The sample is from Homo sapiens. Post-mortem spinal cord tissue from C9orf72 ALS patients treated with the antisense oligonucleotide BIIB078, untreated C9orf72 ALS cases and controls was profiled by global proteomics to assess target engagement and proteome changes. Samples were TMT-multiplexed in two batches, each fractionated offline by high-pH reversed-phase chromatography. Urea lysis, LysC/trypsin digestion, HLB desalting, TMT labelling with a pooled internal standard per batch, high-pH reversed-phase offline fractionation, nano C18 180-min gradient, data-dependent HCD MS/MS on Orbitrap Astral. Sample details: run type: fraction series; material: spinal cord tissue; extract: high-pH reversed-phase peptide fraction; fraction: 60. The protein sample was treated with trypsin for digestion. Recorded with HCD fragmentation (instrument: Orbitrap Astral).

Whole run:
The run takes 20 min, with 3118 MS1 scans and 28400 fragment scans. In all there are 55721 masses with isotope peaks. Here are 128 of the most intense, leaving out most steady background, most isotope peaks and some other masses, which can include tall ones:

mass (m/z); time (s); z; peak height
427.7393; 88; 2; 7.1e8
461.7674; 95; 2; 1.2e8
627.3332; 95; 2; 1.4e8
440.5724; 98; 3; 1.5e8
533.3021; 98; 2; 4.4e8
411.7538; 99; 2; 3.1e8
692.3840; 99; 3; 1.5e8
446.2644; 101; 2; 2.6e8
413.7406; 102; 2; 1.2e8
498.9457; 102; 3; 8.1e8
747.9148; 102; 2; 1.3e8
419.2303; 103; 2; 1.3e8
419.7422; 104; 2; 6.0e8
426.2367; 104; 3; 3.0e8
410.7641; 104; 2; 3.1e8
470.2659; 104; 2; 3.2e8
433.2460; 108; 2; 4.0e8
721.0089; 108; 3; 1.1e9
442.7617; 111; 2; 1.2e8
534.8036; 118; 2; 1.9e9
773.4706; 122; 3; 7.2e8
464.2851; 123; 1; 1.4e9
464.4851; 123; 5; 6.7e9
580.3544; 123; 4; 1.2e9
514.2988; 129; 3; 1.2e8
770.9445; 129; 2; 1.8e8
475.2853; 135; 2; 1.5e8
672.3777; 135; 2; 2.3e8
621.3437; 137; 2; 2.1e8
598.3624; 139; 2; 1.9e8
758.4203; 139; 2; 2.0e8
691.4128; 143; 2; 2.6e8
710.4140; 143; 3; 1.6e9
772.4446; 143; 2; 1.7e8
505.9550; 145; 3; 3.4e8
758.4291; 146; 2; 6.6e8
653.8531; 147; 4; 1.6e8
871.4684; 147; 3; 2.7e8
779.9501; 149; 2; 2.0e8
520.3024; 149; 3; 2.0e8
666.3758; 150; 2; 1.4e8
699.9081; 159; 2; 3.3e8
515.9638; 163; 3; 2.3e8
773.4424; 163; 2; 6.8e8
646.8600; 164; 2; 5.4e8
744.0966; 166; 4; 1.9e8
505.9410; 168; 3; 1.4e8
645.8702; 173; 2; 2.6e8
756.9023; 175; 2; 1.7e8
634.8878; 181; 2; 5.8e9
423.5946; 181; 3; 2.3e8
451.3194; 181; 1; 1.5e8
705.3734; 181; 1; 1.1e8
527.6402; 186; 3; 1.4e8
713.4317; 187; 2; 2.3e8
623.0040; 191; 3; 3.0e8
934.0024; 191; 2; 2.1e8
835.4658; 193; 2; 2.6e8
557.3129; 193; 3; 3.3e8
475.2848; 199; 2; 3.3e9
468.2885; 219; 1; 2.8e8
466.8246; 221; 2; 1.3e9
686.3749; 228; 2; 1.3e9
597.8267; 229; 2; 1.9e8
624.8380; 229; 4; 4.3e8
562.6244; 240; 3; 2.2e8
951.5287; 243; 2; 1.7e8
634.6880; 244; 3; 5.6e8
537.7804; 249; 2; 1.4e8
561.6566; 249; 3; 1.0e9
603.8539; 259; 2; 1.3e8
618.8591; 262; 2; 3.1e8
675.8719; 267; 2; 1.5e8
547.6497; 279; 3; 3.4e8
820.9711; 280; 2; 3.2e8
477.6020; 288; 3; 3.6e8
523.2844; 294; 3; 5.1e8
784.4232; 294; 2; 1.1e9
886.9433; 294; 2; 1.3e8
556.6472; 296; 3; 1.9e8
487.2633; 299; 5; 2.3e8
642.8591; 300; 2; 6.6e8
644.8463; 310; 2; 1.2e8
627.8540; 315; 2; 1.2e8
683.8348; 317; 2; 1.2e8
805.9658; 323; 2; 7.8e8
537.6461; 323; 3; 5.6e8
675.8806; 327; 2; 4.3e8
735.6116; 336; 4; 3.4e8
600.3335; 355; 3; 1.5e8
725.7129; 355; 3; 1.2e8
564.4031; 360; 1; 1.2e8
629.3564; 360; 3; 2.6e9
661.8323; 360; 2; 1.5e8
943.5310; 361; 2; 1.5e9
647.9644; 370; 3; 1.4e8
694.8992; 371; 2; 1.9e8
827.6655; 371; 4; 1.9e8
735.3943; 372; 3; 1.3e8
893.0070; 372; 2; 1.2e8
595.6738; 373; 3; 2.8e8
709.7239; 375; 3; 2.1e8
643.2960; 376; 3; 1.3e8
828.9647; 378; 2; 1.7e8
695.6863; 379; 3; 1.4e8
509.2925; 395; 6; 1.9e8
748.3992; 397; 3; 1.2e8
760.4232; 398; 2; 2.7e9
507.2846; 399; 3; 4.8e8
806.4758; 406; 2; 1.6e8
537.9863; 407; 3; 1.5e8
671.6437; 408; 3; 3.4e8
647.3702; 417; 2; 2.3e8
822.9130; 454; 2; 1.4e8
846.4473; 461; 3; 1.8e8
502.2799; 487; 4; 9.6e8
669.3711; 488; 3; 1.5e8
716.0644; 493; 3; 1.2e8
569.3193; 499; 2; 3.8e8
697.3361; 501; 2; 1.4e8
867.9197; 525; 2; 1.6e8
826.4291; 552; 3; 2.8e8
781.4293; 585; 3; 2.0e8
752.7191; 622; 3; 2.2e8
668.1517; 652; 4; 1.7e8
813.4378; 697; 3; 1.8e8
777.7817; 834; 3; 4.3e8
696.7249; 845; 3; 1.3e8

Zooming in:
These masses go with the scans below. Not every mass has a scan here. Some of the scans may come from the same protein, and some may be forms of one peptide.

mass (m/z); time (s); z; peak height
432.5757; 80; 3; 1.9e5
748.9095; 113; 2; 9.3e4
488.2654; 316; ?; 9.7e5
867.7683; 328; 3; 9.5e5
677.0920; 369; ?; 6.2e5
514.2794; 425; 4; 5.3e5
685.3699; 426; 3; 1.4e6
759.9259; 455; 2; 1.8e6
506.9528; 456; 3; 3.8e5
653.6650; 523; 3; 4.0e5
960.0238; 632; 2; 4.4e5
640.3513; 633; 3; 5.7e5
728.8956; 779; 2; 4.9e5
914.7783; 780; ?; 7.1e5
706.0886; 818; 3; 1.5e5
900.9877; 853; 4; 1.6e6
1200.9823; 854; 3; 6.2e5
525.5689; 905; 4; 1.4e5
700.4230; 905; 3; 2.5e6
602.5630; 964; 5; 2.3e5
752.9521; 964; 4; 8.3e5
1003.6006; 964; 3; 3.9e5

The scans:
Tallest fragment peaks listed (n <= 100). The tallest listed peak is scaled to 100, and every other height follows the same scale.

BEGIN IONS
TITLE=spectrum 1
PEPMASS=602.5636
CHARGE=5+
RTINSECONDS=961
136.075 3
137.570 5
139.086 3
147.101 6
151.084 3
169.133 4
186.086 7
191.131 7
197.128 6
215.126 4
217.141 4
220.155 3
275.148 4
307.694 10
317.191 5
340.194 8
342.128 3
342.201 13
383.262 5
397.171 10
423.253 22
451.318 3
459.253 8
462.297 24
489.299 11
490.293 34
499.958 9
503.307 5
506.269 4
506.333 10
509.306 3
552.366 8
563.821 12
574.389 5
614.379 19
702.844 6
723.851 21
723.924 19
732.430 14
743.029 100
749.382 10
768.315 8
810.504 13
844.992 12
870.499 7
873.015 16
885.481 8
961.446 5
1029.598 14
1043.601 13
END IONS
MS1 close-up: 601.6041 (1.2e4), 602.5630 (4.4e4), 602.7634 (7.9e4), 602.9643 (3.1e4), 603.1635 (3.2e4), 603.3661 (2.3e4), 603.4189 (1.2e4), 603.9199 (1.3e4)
Identified fragments: 451.32 y1 | 614.38 y2 | 307.69 y2²⁺ | 810.50 y4 | 462.30 y5²⁺ | 490.29 b2 | 732.43 b11²⁺ | 873.02 b14²⁺ | 1043.60 b17²⁺ | 506.27 internal PHLSA | 136.08 Y immonium
Candidate sequences: {"[TMTpro]-ANLLEIAPHLSAPLPIMLPVYK[TMTpro]": "90%"}
Source protein: Glycerol-3-phosphate dehydrogenase, mitochondrial (GPD2, P43304)

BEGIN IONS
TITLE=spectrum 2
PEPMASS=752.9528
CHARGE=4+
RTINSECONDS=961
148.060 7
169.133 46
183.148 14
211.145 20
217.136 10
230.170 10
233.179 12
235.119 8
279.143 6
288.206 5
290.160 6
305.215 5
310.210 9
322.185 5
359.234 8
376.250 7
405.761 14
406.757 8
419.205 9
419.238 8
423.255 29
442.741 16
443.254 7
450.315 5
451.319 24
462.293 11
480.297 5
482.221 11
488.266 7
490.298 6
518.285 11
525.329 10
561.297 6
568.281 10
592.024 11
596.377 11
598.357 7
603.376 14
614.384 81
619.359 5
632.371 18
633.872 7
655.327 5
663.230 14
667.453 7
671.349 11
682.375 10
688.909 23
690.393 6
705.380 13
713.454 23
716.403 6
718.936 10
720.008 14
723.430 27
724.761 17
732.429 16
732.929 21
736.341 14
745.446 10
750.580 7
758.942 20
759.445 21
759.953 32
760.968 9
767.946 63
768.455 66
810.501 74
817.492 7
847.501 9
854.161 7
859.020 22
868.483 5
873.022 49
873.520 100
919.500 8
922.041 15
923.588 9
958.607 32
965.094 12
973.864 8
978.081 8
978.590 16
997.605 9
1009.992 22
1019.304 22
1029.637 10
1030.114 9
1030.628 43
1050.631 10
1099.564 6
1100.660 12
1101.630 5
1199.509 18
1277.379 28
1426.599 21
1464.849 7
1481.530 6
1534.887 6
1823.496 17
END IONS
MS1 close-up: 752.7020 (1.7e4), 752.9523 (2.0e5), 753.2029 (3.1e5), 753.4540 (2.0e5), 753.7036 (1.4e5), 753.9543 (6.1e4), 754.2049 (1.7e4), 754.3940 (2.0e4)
The same neutral mass as scan 1, at another charge and at about the same time. Recurring here: scan 1's b2, b11²⁺, b14²⁺, y1, y2, y4 and y5²⁺.
Identified fragments: 451.32 y1 | 614.38 y2 | 713.45 y3 | 810.50 y4 | 405.76 y4²⁺ | 923.59 y5 | 462.29 y5²⁺ | 873.52 y13²⁺ | 376.25 b1 | 490.30 b2 | 603.38 b3 | 1029.64 b7 | 632.37 b9²⁺ | 688.91 b10²⁺ | 732.43 b11²⁺ | 1534.89 b12 | 767.95 b12²⁺ | 873.02 b14²⁺ | 978.08 b16²⁺ | 723.43 b11-H2O²⁺ | 758.94 b12-H2O²⁺ | 759.45 b12-NH3²⁺ | 183.15 internal PL-CO | 211.15 internal PL | 235.12 internal PH | 310.21 internal LPV | 419.24 internal IAPH | 305.22 intact tag | 732.93 b11²⁺ iso1 | 759.95 b12-NH3²⁺ iso1 | 978.59 b16²⁺ iso1
Candidate sequences: {"[TMTpro]-ANLLEIAPHLSAPLPIMLPVYK[TMTpro]": "99%"}
Source protein: Glycerol-3-phosphate dehydrogenase, mitochondrial (GPD2, P43304)

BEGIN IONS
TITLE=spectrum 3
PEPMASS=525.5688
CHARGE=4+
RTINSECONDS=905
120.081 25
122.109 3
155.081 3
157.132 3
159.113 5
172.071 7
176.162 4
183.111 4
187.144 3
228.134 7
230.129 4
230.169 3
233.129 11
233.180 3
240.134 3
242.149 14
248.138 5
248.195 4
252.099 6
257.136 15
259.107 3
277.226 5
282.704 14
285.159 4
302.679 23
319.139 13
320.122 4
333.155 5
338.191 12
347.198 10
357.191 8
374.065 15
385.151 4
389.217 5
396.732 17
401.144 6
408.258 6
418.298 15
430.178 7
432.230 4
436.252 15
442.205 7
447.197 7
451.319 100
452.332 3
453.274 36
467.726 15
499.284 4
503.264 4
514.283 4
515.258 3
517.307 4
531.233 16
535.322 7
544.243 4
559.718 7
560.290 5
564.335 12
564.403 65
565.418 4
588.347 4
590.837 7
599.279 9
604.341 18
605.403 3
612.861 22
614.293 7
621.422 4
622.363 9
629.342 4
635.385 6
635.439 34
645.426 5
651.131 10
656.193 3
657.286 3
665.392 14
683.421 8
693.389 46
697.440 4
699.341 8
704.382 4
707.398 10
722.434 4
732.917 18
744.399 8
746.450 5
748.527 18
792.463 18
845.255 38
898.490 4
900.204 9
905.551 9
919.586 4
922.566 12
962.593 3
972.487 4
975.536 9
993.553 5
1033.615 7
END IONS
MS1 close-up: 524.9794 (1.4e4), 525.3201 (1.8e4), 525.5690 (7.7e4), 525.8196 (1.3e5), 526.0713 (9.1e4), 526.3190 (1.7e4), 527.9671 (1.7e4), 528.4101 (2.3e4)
Identified fragments: 451.32 y1 | 564.40 y2 | 282.70 y2²⁺ | 635.44 y3 | 748.53 y4 | 919.59 y6 | 436.25 b1 | 535.32 b2 | 622.36 b3 | 693.39 b4 | 792.46 b5 | 905.55 b6 | 1033.62 b7 | 517.31 b2-H2O | 604.34 b3-H2O | 408.26 a1 | 665.39 a4 | 319.14 internal FGN | 333.16 internal QFG | 389.22 internal LQF | 447.20 internal QFGN | 120.08 F immonium
Candidate sequences: {"[TMTpro]-MVSAVLQFGNIALK[TMTpro]": "99%"}
Source protein: Myosin-14 (MYH14, Q7Z406)

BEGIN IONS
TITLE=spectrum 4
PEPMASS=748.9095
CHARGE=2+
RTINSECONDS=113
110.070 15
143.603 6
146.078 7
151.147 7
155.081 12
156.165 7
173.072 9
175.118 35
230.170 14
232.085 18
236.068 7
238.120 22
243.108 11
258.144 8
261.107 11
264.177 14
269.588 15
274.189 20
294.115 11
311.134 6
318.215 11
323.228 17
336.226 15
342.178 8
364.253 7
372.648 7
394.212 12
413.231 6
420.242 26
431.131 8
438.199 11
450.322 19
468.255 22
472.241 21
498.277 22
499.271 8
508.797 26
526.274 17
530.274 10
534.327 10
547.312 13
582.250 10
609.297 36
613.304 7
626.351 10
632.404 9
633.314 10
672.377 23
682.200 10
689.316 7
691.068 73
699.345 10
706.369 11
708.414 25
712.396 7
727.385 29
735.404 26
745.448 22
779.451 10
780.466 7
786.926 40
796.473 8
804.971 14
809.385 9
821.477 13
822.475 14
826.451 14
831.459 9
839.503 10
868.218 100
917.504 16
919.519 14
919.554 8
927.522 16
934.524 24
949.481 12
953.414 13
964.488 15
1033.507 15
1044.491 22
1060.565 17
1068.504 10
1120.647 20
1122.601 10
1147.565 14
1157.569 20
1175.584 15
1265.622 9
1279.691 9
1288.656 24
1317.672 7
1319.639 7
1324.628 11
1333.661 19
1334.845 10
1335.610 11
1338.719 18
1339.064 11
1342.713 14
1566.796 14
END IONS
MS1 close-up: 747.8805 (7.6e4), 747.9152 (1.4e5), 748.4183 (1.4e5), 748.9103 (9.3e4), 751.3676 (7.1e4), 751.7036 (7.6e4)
Identified fragments: 175.12 y1 | 274.19 y2 | 498.28 y4 | 613.30 y5 | 964.49 y8 | 420.24 b1 | 394.21 y3-NH3 | 1060.57 y9-NH3 | 110.07 H immonium
Candidate sequences: {"[TMTpro]-DLHTLDSHVR": "90%"}
Source protein: E3 ubiquitin-protein ligase UBR4 (UBR4, Q5T4S7)

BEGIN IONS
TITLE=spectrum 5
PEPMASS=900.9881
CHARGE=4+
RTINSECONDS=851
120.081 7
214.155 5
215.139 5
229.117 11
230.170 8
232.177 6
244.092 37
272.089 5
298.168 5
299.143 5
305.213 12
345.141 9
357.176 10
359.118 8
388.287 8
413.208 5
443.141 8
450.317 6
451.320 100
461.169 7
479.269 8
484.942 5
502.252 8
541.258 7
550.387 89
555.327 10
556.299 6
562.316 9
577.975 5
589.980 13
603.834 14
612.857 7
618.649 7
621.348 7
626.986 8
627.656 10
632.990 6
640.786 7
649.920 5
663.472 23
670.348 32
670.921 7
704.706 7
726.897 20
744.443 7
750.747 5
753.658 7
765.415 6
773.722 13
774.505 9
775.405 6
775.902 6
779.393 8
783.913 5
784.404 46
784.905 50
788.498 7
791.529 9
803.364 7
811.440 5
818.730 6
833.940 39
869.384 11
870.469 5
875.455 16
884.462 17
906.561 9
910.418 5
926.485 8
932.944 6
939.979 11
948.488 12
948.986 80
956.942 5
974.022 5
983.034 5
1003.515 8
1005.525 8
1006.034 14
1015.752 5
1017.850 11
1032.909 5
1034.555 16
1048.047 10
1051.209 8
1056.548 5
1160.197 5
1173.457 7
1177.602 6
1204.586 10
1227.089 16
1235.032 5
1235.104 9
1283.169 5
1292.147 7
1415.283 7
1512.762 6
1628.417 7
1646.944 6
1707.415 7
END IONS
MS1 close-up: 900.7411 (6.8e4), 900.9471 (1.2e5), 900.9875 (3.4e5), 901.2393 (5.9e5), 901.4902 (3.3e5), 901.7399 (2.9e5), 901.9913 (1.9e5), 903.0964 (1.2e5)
Identified fragments: 451.32 y1 | 550.39 y2 | 663.47 y3 | 791.53 y4 | 906.56 y5 | 562.32 b2 | 555.33 b4²⁺ | 670.35 b6²⁺ | 726.90 b7²⁺ | 784.40 b8²⁺ | 833.94 b9²⁺ | 884.46 b10²⁺ | 948.99 b11²⁺ | 1005.53 b12²⁺ | 1177.60 b15²⁺ | 1235.10 b16²⁺ | 774.51 y4-NH3 | 603.83 b5-H2O²⁺ | 775.41 b8-H2O²⁺ | 775.90 b8-NH3²⁺ | 875.46 b10-H2O²⁺ | 939.98 b11-H2O²⁺ | 215.14 internal LT | 229.12 internal DL | 244.09 internal NE | 345.14 internal TNE | 357.18 internal LDQ | 359.12 internal NED | 305.21 intact tag | 784.91 b8²⁺ iso1 | 1006.03 b12²⁺ iso1
Candidate sequences: {"[TMTpro]-QEDK[TMTpro]DDLDVTELTNEDLLDQLVK[TMTpro]": "99%"}
Source protein: Lamina-associated polypeptide 2, isoform alpha (TMPO, P42166)

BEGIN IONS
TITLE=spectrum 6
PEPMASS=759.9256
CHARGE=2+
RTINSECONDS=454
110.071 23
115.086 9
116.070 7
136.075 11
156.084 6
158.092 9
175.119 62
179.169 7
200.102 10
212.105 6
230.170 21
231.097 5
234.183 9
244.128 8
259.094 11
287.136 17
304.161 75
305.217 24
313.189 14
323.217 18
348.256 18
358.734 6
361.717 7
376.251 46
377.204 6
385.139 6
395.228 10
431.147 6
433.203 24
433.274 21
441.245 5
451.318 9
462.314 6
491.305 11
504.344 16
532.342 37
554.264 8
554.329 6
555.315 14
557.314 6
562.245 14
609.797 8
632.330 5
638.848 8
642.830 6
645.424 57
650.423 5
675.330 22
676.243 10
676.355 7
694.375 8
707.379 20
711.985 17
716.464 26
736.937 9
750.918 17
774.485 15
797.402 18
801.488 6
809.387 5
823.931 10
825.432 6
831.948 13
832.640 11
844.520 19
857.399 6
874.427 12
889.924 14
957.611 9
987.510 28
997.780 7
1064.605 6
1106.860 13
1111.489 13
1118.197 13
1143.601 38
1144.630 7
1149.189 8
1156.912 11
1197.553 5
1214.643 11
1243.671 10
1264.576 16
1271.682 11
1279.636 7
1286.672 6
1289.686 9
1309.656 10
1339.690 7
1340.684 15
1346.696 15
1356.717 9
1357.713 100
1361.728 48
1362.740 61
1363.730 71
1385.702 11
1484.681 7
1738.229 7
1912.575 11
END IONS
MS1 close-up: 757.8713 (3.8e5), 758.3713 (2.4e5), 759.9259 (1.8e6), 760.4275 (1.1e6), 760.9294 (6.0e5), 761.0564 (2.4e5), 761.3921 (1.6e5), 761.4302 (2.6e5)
Identified fragments: 175.12 y1 | 304.16 y2 | 433.20 y3 | 562.25 y4 | 675.33 y5 | 874.43 y7 | 987.51 y8 | 1143.60 y10 | 376.25 b1 | 433.27 b2 | 532.34 b3 | 645.42 b4 | 716.46 b5 | 844.52 b6 | 957.61 b7 | 158.09 y1-NH3 | 287.14 y2-NH3 | 857.40 y7-NH3 | 348.26 a1 | 504.34 a3 | 750.92 parent-H2O²⁺ | 313.19 internal LAQ | 305.22 intact tag
Candidate sequences: {"[TMTpro]-AGVLAQLEEER": "99%"}
Source protein: Myosin-14 (MYH14, Q7Z406)

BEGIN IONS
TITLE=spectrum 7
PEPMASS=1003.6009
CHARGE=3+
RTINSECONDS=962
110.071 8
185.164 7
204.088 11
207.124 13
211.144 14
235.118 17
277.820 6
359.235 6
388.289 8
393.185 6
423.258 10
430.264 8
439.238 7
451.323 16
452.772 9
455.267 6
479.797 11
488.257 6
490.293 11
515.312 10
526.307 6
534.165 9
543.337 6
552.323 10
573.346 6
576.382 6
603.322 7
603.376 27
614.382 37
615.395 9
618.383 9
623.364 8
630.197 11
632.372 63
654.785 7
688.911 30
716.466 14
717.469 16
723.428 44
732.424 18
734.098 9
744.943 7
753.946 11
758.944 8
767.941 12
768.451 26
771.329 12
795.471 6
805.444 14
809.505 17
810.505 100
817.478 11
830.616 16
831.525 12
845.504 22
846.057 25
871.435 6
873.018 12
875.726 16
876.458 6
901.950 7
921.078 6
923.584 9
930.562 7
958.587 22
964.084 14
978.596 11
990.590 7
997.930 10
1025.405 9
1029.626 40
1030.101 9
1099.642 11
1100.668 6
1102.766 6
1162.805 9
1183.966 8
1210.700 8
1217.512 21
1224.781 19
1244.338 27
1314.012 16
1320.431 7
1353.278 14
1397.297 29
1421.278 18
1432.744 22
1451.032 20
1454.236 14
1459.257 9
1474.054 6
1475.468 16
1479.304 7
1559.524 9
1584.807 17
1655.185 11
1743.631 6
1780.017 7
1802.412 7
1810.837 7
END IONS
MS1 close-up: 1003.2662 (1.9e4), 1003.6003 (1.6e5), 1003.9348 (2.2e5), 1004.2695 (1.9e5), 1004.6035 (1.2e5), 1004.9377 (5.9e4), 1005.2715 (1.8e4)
The same neutral mass as scan 1, at another charge and at about the same time. The peaks in common include scan 1's b2, b11²⁺, b14²⁺, y1, y2 and y4.
Identified fragments: 451.32 y1 | 614.38 y2 | 810.51 y4 | 923.58 y5 | 990.59 y15²⁺ | 490.29 b2 | 603.38 b3 | 716.47 b4 | 845.50 b5 | 958.59 b6 | 1029.63 b7 | 632.37 b9²⁺ | 688.91 b10²⁺ | 732.42 b11²⁺ | 767.94 b12²⁺ | 873.02 b14²⁺ | 623.36 b9-H2O²⁺ | 723.43 b11-H2O²⁺ | 758.94 b12-H2O²⁺ | 997.93 parent-NH3³⁺ | 455.27 internal LPIM | 552.32 internal PLPIM | 603.32 internal PHLSAP | 110.07 H immonium
Candidate sequences: {"[TMTpro]-ANLLEIAPHLSAPLPIMLPVYK[TMTpro]": "99%"}
Source protein: Glycerol-3-phosphate dehydrogenase, mitochondrial (GPD2, P43304)

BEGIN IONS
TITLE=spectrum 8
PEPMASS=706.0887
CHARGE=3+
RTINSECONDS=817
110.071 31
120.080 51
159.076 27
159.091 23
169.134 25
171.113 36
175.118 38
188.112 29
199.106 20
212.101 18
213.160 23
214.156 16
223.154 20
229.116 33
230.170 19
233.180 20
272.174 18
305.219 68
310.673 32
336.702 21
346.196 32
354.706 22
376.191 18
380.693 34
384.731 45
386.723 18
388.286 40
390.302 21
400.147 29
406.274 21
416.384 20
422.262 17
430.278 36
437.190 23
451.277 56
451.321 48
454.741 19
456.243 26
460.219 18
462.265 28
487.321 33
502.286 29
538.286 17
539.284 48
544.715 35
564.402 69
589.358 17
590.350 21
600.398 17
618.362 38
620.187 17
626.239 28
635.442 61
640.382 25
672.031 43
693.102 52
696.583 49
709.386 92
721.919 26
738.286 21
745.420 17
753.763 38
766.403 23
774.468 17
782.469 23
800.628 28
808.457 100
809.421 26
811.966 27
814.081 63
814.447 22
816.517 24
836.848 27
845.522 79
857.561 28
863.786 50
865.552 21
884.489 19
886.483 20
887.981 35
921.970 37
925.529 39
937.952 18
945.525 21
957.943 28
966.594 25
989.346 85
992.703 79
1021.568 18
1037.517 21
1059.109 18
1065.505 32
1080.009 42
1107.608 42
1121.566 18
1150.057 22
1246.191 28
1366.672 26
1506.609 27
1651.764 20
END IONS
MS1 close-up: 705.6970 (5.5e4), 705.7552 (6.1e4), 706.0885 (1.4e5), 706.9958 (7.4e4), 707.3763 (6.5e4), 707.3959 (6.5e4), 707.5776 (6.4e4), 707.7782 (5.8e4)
Identified fragments: 451.32 y1 | 564.40 y2 | 635.44 y3 | 709.39 b4 | 808.46 b5 | 774.47 y12-NH3²⁺ | 487.32 b2-CH4SO | 120.08 F immonium
Candidate sequences: {"[TMTpro]-M[Oxidation]VSAVLQFGNIALK[TMTpro] at M+1": "55%"}
Source protein: Myosin-14 (MYH14, Q7Z406), if the peptide is right

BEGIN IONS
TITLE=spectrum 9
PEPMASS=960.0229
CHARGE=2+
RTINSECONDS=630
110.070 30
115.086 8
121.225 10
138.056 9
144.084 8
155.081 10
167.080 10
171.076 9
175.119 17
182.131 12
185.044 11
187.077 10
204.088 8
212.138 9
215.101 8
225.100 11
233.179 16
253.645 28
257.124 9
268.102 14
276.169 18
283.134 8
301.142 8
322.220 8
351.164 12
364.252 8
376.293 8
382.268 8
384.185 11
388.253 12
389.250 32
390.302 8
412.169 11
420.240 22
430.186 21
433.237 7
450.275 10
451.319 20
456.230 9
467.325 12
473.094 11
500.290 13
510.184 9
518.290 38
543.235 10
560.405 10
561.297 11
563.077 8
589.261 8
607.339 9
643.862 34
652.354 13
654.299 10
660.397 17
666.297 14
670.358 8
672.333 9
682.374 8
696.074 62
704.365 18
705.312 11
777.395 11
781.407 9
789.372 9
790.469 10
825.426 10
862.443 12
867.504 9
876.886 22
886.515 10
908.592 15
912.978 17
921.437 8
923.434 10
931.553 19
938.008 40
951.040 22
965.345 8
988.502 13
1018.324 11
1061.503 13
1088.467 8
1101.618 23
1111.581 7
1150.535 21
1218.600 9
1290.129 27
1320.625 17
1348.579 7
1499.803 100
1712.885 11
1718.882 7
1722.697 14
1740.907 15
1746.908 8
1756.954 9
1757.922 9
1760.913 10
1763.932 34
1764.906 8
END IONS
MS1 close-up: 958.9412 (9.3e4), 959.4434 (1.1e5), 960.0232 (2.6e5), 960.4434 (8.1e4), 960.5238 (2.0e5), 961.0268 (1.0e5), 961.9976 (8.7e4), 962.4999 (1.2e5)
Identified fragments: 175.12 y1 | 389.25 y3 | 518.29 y4 | 988.50 y8 | 1499.80 y13 | 420.24 b1
Candidate sequences: {"[TMTpro]-DSPTILQQVDETLR": "90%"}
Source protein: Protein OSCP1 (OSCP1, Q8WVF1)

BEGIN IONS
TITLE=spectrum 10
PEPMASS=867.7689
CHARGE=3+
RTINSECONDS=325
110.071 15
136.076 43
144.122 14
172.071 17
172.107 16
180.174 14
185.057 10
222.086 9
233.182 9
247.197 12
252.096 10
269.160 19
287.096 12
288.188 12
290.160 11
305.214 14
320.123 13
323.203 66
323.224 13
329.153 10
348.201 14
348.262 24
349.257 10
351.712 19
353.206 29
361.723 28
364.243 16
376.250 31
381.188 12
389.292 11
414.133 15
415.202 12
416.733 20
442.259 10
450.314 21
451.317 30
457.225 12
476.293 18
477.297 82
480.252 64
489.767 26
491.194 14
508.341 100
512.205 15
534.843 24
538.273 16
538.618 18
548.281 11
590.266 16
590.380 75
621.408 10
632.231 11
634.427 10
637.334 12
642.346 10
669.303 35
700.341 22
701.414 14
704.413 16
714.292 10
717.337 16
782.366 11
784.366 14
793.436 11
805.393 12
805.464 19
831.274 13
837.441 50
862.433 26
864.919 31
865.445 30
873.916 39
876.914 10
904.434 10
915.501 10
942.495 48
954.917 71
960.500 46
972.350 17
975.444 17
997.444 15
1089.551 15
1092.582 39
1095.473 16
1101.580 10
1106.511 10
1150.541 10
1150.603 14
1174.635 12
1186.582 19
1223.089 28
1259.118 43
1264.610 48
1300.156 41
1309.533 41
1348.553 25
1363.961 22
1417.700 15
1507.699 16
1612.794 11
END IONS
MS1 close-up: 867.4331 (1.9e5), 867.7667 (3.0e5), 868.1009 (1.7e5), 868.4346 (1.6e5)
Identified fragments: 451.32 y1 | 508.34 y2 | 323.20 y3²⁺ | 351.71 y4²⁺ | 960.50 y6 | 376.25 b1 | 477.30 b2 | 590.38 b3 | 865.45 b5 | 1264.61 b9 | 942.50 y6-H2O | 997.44 y15-NH3²⁺ | 348.26 a1 | 837.44 a5 | 287.10 internal NGD | 110.07 H immonium | 136.08 Y immonium | 305.21 intact tag
Candidate sequences: {"[TMTpro]-ATLDC[Carbamidomethyl]LNGDYNVEEGHGK[TMTpro] at M+1": "99%"}
Source protein: Adenylate cyclase type 8 (ADCY8, P40145)

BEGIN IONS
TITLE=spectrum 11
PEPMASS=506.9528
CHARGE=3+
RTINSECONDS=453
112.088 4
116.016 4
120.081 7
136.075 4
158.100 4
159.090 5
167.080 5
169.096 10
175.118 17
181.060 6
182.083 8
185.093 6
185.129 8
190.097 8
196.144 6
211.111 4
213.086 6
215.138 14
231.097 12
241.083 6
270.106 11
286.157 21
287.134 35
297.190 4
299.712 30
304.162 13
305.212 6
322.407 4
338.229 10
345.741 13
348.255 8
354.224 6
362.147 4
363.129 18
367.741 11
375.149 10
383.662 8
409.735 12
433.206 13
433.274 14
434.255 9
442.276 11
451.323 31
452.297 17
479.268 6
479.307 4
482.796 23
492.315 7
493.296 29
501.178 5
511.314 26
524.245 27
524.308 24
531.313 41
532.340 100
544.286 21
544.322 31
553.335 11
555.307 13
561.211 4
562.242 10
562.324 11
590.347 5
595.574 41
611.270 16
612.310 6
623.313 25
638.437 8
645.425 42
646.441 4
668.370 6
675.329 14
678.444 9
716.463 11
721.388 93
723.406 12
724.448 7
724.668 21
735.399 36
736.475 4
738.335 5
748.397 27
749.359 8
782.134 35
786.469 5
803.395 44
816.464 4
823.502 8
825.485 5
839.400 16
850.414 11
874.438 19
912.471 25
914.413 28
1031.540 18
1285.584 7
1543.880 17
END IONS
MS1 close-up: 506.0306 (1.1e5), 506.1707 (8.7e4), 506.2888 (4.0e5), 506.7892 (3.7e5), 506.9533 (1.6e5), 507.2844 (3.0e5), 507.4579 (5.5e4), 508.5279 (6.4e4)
Same neutral mass as scan 6, in a different charge state and at about the same time. The peaks in common include scan 6's b4, b5, y1, y2, y3, y4, y5 and y7.
Identified fragments: 175.12 y1 | 304.16 y2 | 433.21 y3 | 562.24 y4 | 675.33 y5 | 803.40 y6 | 874.44 y7 | 433.27 b2 | 532.34 b3 | 645.43 b4 | 716.46 b5 | 287.13 y2-NH3 | 348.26 a1 | 112.09 R-NH3 immonium | 305.21 intact tag
Candidate sequences: {"[TMTpro]-AGVLAQLEEER": "99%"}
Source protein: Myosin-14 (MYH14, Q7Z406)

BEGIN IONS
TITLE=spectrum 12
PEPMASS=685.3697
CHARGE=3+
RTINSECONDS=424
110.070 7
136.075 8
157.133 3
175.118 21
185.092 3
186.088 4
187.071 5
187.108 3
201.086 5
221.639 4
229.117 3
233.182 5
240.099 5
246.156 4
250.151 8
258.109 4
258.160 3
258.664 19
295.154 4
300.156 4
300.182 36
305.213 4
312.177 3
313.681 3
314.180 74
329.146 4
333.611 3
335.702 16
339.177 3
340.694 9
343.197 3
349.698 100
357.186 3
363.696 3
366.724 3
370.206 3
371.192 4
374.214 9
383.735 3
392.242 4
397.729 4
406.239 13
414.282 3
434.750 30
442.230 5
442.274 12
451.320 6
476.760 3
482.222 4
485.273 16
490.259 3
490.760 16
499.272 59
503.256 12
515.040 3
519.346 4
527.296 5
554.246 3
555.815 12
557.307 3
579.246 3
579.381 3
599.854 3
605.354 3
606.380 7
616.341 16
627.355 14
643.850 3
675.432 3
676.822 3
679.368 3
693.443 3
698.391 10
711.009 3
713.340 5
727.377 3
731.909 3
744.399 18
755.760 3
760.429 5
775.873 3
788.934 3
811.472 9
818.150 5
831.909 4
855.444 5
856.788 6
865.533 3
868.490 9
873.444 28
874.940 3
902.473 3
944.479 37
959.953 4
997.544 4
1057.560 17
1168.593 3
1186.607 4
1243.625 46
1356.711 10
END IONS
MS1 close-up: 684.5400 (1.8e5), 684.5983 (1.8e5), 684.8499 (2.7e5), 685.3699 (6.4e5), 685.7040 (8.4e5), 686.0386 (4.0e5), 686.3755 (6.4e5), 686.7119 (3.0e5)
Identified fragments: 175.12 y1 | 246.16 y2 | 374.21 y3 | 503.26 y4 | 616.34 y5 | 744.40 y6 | 873.44 y7 | 944.48 y8 | 1057.56 y9 | 1186.61 y10 | 1243.63 y11 | 1356.71 y12 | 442.27 b1 | 221.64 b1²⁺ | 250.15 b2²⁺ | 627.36 b3 | 314.18 b3²⁺ | 698.39 b4 | 349.70 b4²⁺ | 811.47 b5 | 406.24 b5²⁺ | 868.49 b6 | 434.75 b6²⁺ | 997.54 b7 | 499.27 b7²⁺ | 555.82 b8²⁺ | 357.19 y3-NH3 | 727.38 y6-NH3 | 363.70 y6-H2O²⁺ | 1168.59 y10-H2O | 340.69 b4-H2O²⁺ | 397.73 b5-NH3²⁺ | 490.76 b7-NH3²⁺ | 414.28 a1 | 679.37 parent-H2O³⁺ | 186.09 internal GQ | 187.07 internal GE | 201.09 internal AE | 240.10 internal EQ-H2O | 258.11 internal EQ | 300.16 internal LGE | 329.15 internal AEQ | 370.21 internal GQAL | 371.19 internal EQL | 442.23 internal LAEQ | 110.07 H immonium | 305.21 intact tag
Candidate sequences: {"[TMTpro]-HGQALGELAEQLEQAR": "99%"}
Source protein: Myosin-14 (MYH14, Q7Z406)

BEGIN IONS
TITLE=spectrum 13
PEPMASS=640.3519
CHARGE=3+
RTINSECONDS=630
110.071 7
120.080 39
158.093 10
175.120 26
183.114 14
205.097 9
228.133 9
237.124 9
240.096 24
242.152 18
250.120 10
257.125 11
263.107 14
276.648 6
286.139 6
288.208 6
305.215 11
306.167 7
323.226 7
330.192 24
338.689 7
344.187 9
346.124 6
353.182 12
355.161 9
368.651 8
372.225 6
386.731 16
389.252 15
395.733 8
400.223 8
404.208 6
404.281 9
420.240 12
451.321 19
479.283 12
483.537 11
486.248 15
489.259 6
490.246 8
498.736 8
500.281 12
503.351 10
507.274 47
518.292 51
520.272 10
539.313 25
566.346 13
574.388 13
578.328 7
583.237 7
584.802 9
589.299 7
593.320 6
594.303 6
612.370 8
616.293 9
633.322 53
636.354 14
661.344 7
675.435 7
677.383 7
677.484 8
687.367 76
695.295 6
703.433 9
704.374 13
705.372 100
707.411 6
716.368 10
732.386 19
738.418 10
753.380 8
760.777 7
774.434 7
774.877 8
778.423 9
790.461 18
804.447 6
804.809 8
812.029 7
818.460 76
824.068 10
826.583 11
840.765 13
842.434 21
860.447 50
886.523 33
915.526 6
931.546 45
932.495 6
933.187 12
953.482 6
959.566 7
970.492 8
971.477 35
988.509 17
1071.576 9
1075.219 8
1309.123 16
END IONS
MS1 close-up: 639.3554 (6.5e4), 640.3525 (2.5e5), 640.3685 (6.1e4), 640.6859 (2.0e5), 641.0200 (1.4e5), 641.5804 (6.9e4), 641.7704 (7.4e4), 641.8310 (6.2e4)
The same neutral mass as scan 9, in a different charge state and at about the same time. The peaks in common include that scan's b1, y1, y3, y4 and y8.
Identified fragments: 175.12 y1 | 288.21 y2 | 389.25 y3 | 518.29 y4 | 633.32 y5 | 732.39 y6 | 860.45 y7 | 988.51 y8 | 420.24 b1 | 507.27 b2 | 705.37 b4 | 818.46 b5 | 931.55 b6 | 158.09 y1-NH3 | 372.23 y3-NH3 | 500.28 y4-H2O | 616.29 y5-NH3 | 842.43 y7-H2O | 970.49 y8-H2O | 971.48 y8-NH3 | 486.25 y8-NH3²⁺ | 489.26 b2-H2O | 687.37 b4-H2O | 479.28 a2 | 677.38 a4 | 790.46 a5 | 228.13 internal QV | 242.15 internal LQ | 257.13 internal QQ | 286.14 internal SPT | 346.12 internal DET | 305.22 intact tag
Candidate sequences: {"[TMTpro]-DSPTILQQVDETLR": "99%"}
Source protein: Protein OSCP1 (OSCP1, Q8WVF1)

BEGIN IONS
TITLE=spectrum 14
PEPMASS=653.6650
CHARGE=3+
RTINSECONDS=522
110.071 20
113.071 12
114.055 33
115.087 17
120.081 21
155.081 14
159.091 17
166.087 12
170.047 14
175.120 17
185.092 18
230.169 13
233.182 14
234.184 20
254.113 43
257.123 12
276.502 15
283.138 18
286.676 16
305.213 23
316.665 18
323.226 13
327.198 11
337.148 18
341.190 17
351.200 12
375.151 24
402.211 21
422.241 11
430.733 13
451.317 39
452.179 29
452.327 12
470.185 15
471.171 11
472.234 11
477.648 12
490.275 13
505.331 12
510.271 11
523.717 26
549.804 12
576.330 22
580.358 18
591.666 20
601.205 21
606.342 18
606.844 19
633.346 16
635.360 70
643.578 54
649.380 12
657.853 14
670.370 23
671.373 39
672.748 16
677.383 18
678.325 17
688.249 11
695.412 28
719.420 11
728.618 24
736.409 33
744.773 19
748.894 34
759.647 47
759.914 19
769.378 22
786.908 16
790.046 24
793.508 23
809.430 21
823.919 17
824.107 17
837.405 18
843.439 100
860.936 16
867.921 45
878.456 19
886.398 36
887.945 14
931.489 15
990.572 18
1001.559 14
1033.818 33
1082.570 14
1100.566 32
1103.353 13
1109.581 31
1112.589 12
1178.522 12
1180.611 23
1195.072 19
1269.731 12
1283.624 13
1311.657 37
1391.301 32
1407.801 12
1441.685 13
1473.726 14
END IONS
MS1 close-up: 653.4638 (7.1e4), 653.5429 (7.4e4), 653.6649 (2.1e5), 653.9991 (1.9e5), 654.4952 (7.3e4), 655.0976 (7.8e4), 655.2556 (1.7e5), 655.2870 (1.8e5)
Identified fragments: 451.32 y1 | 606.84 y7²⁺ | 1269.73 y8 | 635.36 y8²⁺ | 736.41 y10²⁺ | 887.95 y13²⁺ | 114.06 b1 | 185.09 b2 | 1082.57 y6-NH3 | 254.11 b3-H2O | 470.19 b5-H2O | 120.08 F immonium | 305.21 intact tag
Candidate sequences: {"[Acetyl]-AASTDMAGLEESFRK[TMTpro]": "90%"}
Source protein: Tubulin polymerization-promoting protein family member 3 (TPPP3, Q9BW30)

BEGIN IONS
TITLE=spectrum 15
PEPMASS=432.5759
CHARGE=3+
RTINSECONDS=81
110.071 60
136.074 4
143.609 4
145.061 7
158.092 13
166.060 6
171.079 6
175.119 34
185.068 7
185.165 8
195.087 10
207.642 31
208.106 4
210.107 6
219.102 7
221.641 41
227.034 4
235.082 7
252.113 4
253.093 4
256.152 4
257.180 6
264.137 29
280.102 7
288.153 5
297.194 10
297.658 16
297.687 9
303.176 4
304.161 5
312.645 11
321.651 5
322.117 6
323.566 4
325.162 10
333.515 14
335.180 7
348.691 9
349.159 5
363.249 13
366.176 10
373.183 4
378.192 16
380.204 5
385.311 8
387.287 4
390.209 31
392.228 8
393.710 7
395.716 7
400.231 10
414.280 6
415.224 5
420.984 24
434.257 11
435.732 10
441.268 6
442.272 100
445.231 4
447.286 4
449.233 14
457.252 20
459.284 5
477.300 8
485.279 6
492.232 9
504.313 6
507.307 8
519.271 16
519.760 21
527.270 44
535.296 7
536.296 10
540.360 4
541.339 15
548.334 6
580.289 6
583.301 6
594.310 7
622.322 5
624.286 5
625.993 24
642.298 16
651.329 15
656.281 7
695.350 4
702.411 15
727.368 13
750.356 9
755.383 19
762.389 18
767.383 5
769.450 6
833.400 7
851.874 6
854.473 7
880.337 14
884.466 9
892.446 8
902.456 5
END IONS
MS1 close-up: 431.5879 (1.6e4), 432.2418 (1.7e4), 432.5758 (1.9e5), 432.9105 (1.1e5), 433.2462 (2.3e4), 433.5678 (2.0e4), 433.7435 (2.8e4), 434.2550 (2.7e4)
Identified fragments: 175.12 y1 | 303.18 y3 | 390.21 y4 | 527.27 y5 | 264.14 y5²⁺ | 642.30 y6 | 321.65 y6²⁺ | 755.38 y7 | 378.19 y7²⁺ | 442.27 b1 | 221.64 b1²⁺ | 541.34 b2 | 769.45 b4 | 158.09 y1-NH3 | 373.18 y4-NH3 | 624.29 y6-H2O | 312.65 y6-H2O²⁺ | 414.28 a1 | 366.18 internal IDH | 110.07 H immonium
Candidate sequences: {"[TMTpro]-HVIDHSGAR": "99%"}
Source protein: Tubulin-folding cofactor B (TBCB, Q99426)

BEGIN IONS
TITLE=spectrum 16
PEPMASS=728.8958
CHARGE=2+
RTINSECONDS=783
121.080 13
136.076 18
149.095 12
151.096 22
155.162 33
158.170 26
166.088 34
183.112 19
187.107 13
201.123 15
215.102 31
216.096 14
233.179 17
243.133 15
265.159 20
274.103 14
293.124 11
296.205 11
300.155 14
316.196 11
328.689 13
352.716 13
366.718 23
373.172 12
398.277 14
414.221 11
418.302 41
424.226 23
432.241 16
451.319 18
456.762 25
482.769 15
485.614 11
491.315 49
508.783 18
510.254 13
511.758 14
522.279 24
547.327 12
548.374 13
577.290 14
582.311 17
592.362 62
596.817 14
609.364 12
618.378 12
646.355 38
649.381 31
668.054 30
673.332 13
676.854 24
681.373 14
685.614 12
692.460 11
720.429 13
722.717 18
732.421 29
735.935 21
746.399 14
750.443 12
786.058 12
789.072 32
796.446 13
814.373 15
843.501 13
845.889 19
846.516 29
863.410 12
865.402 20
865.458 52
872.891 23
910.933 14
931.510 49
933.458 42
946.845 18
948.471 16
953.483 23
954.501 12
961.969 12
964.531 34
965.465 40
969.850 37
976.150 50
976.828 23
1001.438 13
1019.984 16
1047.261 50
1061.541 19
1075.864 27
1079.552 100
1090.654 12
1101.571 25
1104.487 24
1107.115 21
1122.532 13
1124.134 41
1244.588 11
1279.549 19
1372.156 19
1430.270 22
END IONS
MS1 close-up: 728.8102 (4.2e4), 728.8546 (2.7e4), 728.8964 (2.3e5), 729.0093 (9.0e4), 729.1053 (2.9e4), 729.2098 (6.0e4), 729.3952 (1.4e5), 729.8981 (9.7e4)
Identified fragments: 166.09 y1 | 265.16 y2 | 491.32 b2 | 592.36 b3 | 649.38 b4 | 750.44 b5 | 865.46 b6 | 964.53 b7 | 1079.55 b8 | 948.47 y9-H2O | 732.42 b5-H2O | 1061.54 b8-H2O | 274.10 internal GTD | 373.17 internal GTDV
Candidate sequences: {"[TMTpro]-SVTGTDVDIVF": "99%"}
Source protein: Tubulin polymerization-promoting protein family member 3 (TPPP3, Q9BW30)

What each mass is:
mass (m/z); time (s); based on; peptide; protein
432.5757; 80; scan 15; [TMTpro]-HVIDHSGAR; TBCB
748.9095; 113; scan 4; [TMTpro]-DLHTLDSHVR; UBR4
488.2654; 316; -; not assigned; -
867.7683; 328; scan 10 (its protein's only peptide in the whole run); [TMTpro]-ATLDC[Carbamidomethyl]LNGDYNVEEGHGK[TMTpro] at M+1; ADCY8 (rests on one peptide)
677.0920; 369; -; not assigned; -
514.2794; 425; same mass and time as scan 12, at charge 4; [TMTpro]-HGQALGELAEQLEQAR; MYH14
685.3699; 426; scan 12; [TMTpro]-HGQALGELAEQLEQAR; MYH14
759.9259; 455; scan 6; [TMTpro]-AGVLAQLEEER; MYH14
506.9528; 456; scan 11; [TMTpro]-AGVLAQLEEER; MYH14
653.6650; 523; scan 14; [Acetyl]-AASTDMAGLEESFRK[TMTpro]; TPPP3
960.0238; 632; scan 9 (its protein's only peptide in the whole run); [TMTpro]-DSPTILQQVDETLR; OSCP1 (rests on one peptide)
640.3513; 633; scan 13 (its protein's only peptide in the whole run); [TMTpro]-DSPTILQQVDETLR; OSCP1 (rests on one peptide)
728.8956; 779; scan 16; [TMTpro]-SVTGTDVDIVF; TPPP3
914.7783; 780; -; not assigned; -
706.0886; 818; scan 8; [TMTpro]-M[Oxidation]VSAVLQFGNIALK[TMTpro] at M+1 (uncertain); MYH14, if the peptide is right
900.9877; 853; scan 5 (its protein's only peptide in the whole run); [TMTpro]-QEDK[TMTpro]DDLDVTELTNEDLLDQLVK[TMTpro]; TMPO (rests on one peptide)
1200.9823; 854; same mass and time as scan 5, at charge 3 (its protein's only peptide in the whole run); [TMTpro]-QEDK[TMTpro]DDLDVTELTNEDLLDQLVK[TMTpro]; TMPO (rests on one peptide)
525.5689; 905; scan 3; [TMTpro]-MVSAVLQFGNIALK[TMTpro]; MYH14
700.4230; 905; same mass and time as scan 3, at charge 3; [TMTpro]-MVSAVLQFGNIALK[TMTpro]; MYH14
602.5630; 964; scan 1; [TMTpro]-ANLLEIAPHLSAPLPIMLPVYK[TMTpro]; GPD2
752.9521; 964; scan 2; [TMTpro]-ANLLEIAPHLSAPLPIMLPVYK[TMTpro]; GPD2
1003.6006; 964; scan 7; [TMTpro]-ANLLEIAPHLSAPLPIMLPVYK[TMTpro]; GPD2

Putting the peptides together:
- Scans 3, 6, 11 and 12: 3 peptides of Myosin-14 (MYH14, Q7Z406). These scans cover residues 368-381, 789-799 and 1218-1233 of its 1995 residues. Scan 8 may belong here too.
- Scans 14 and 16: 2 peptides of Tubulin polymerization-promoting protein family member 3 (TPPP3, Q9BW30). These scans cover residues 2-16 and 49-59 of its 176 residues.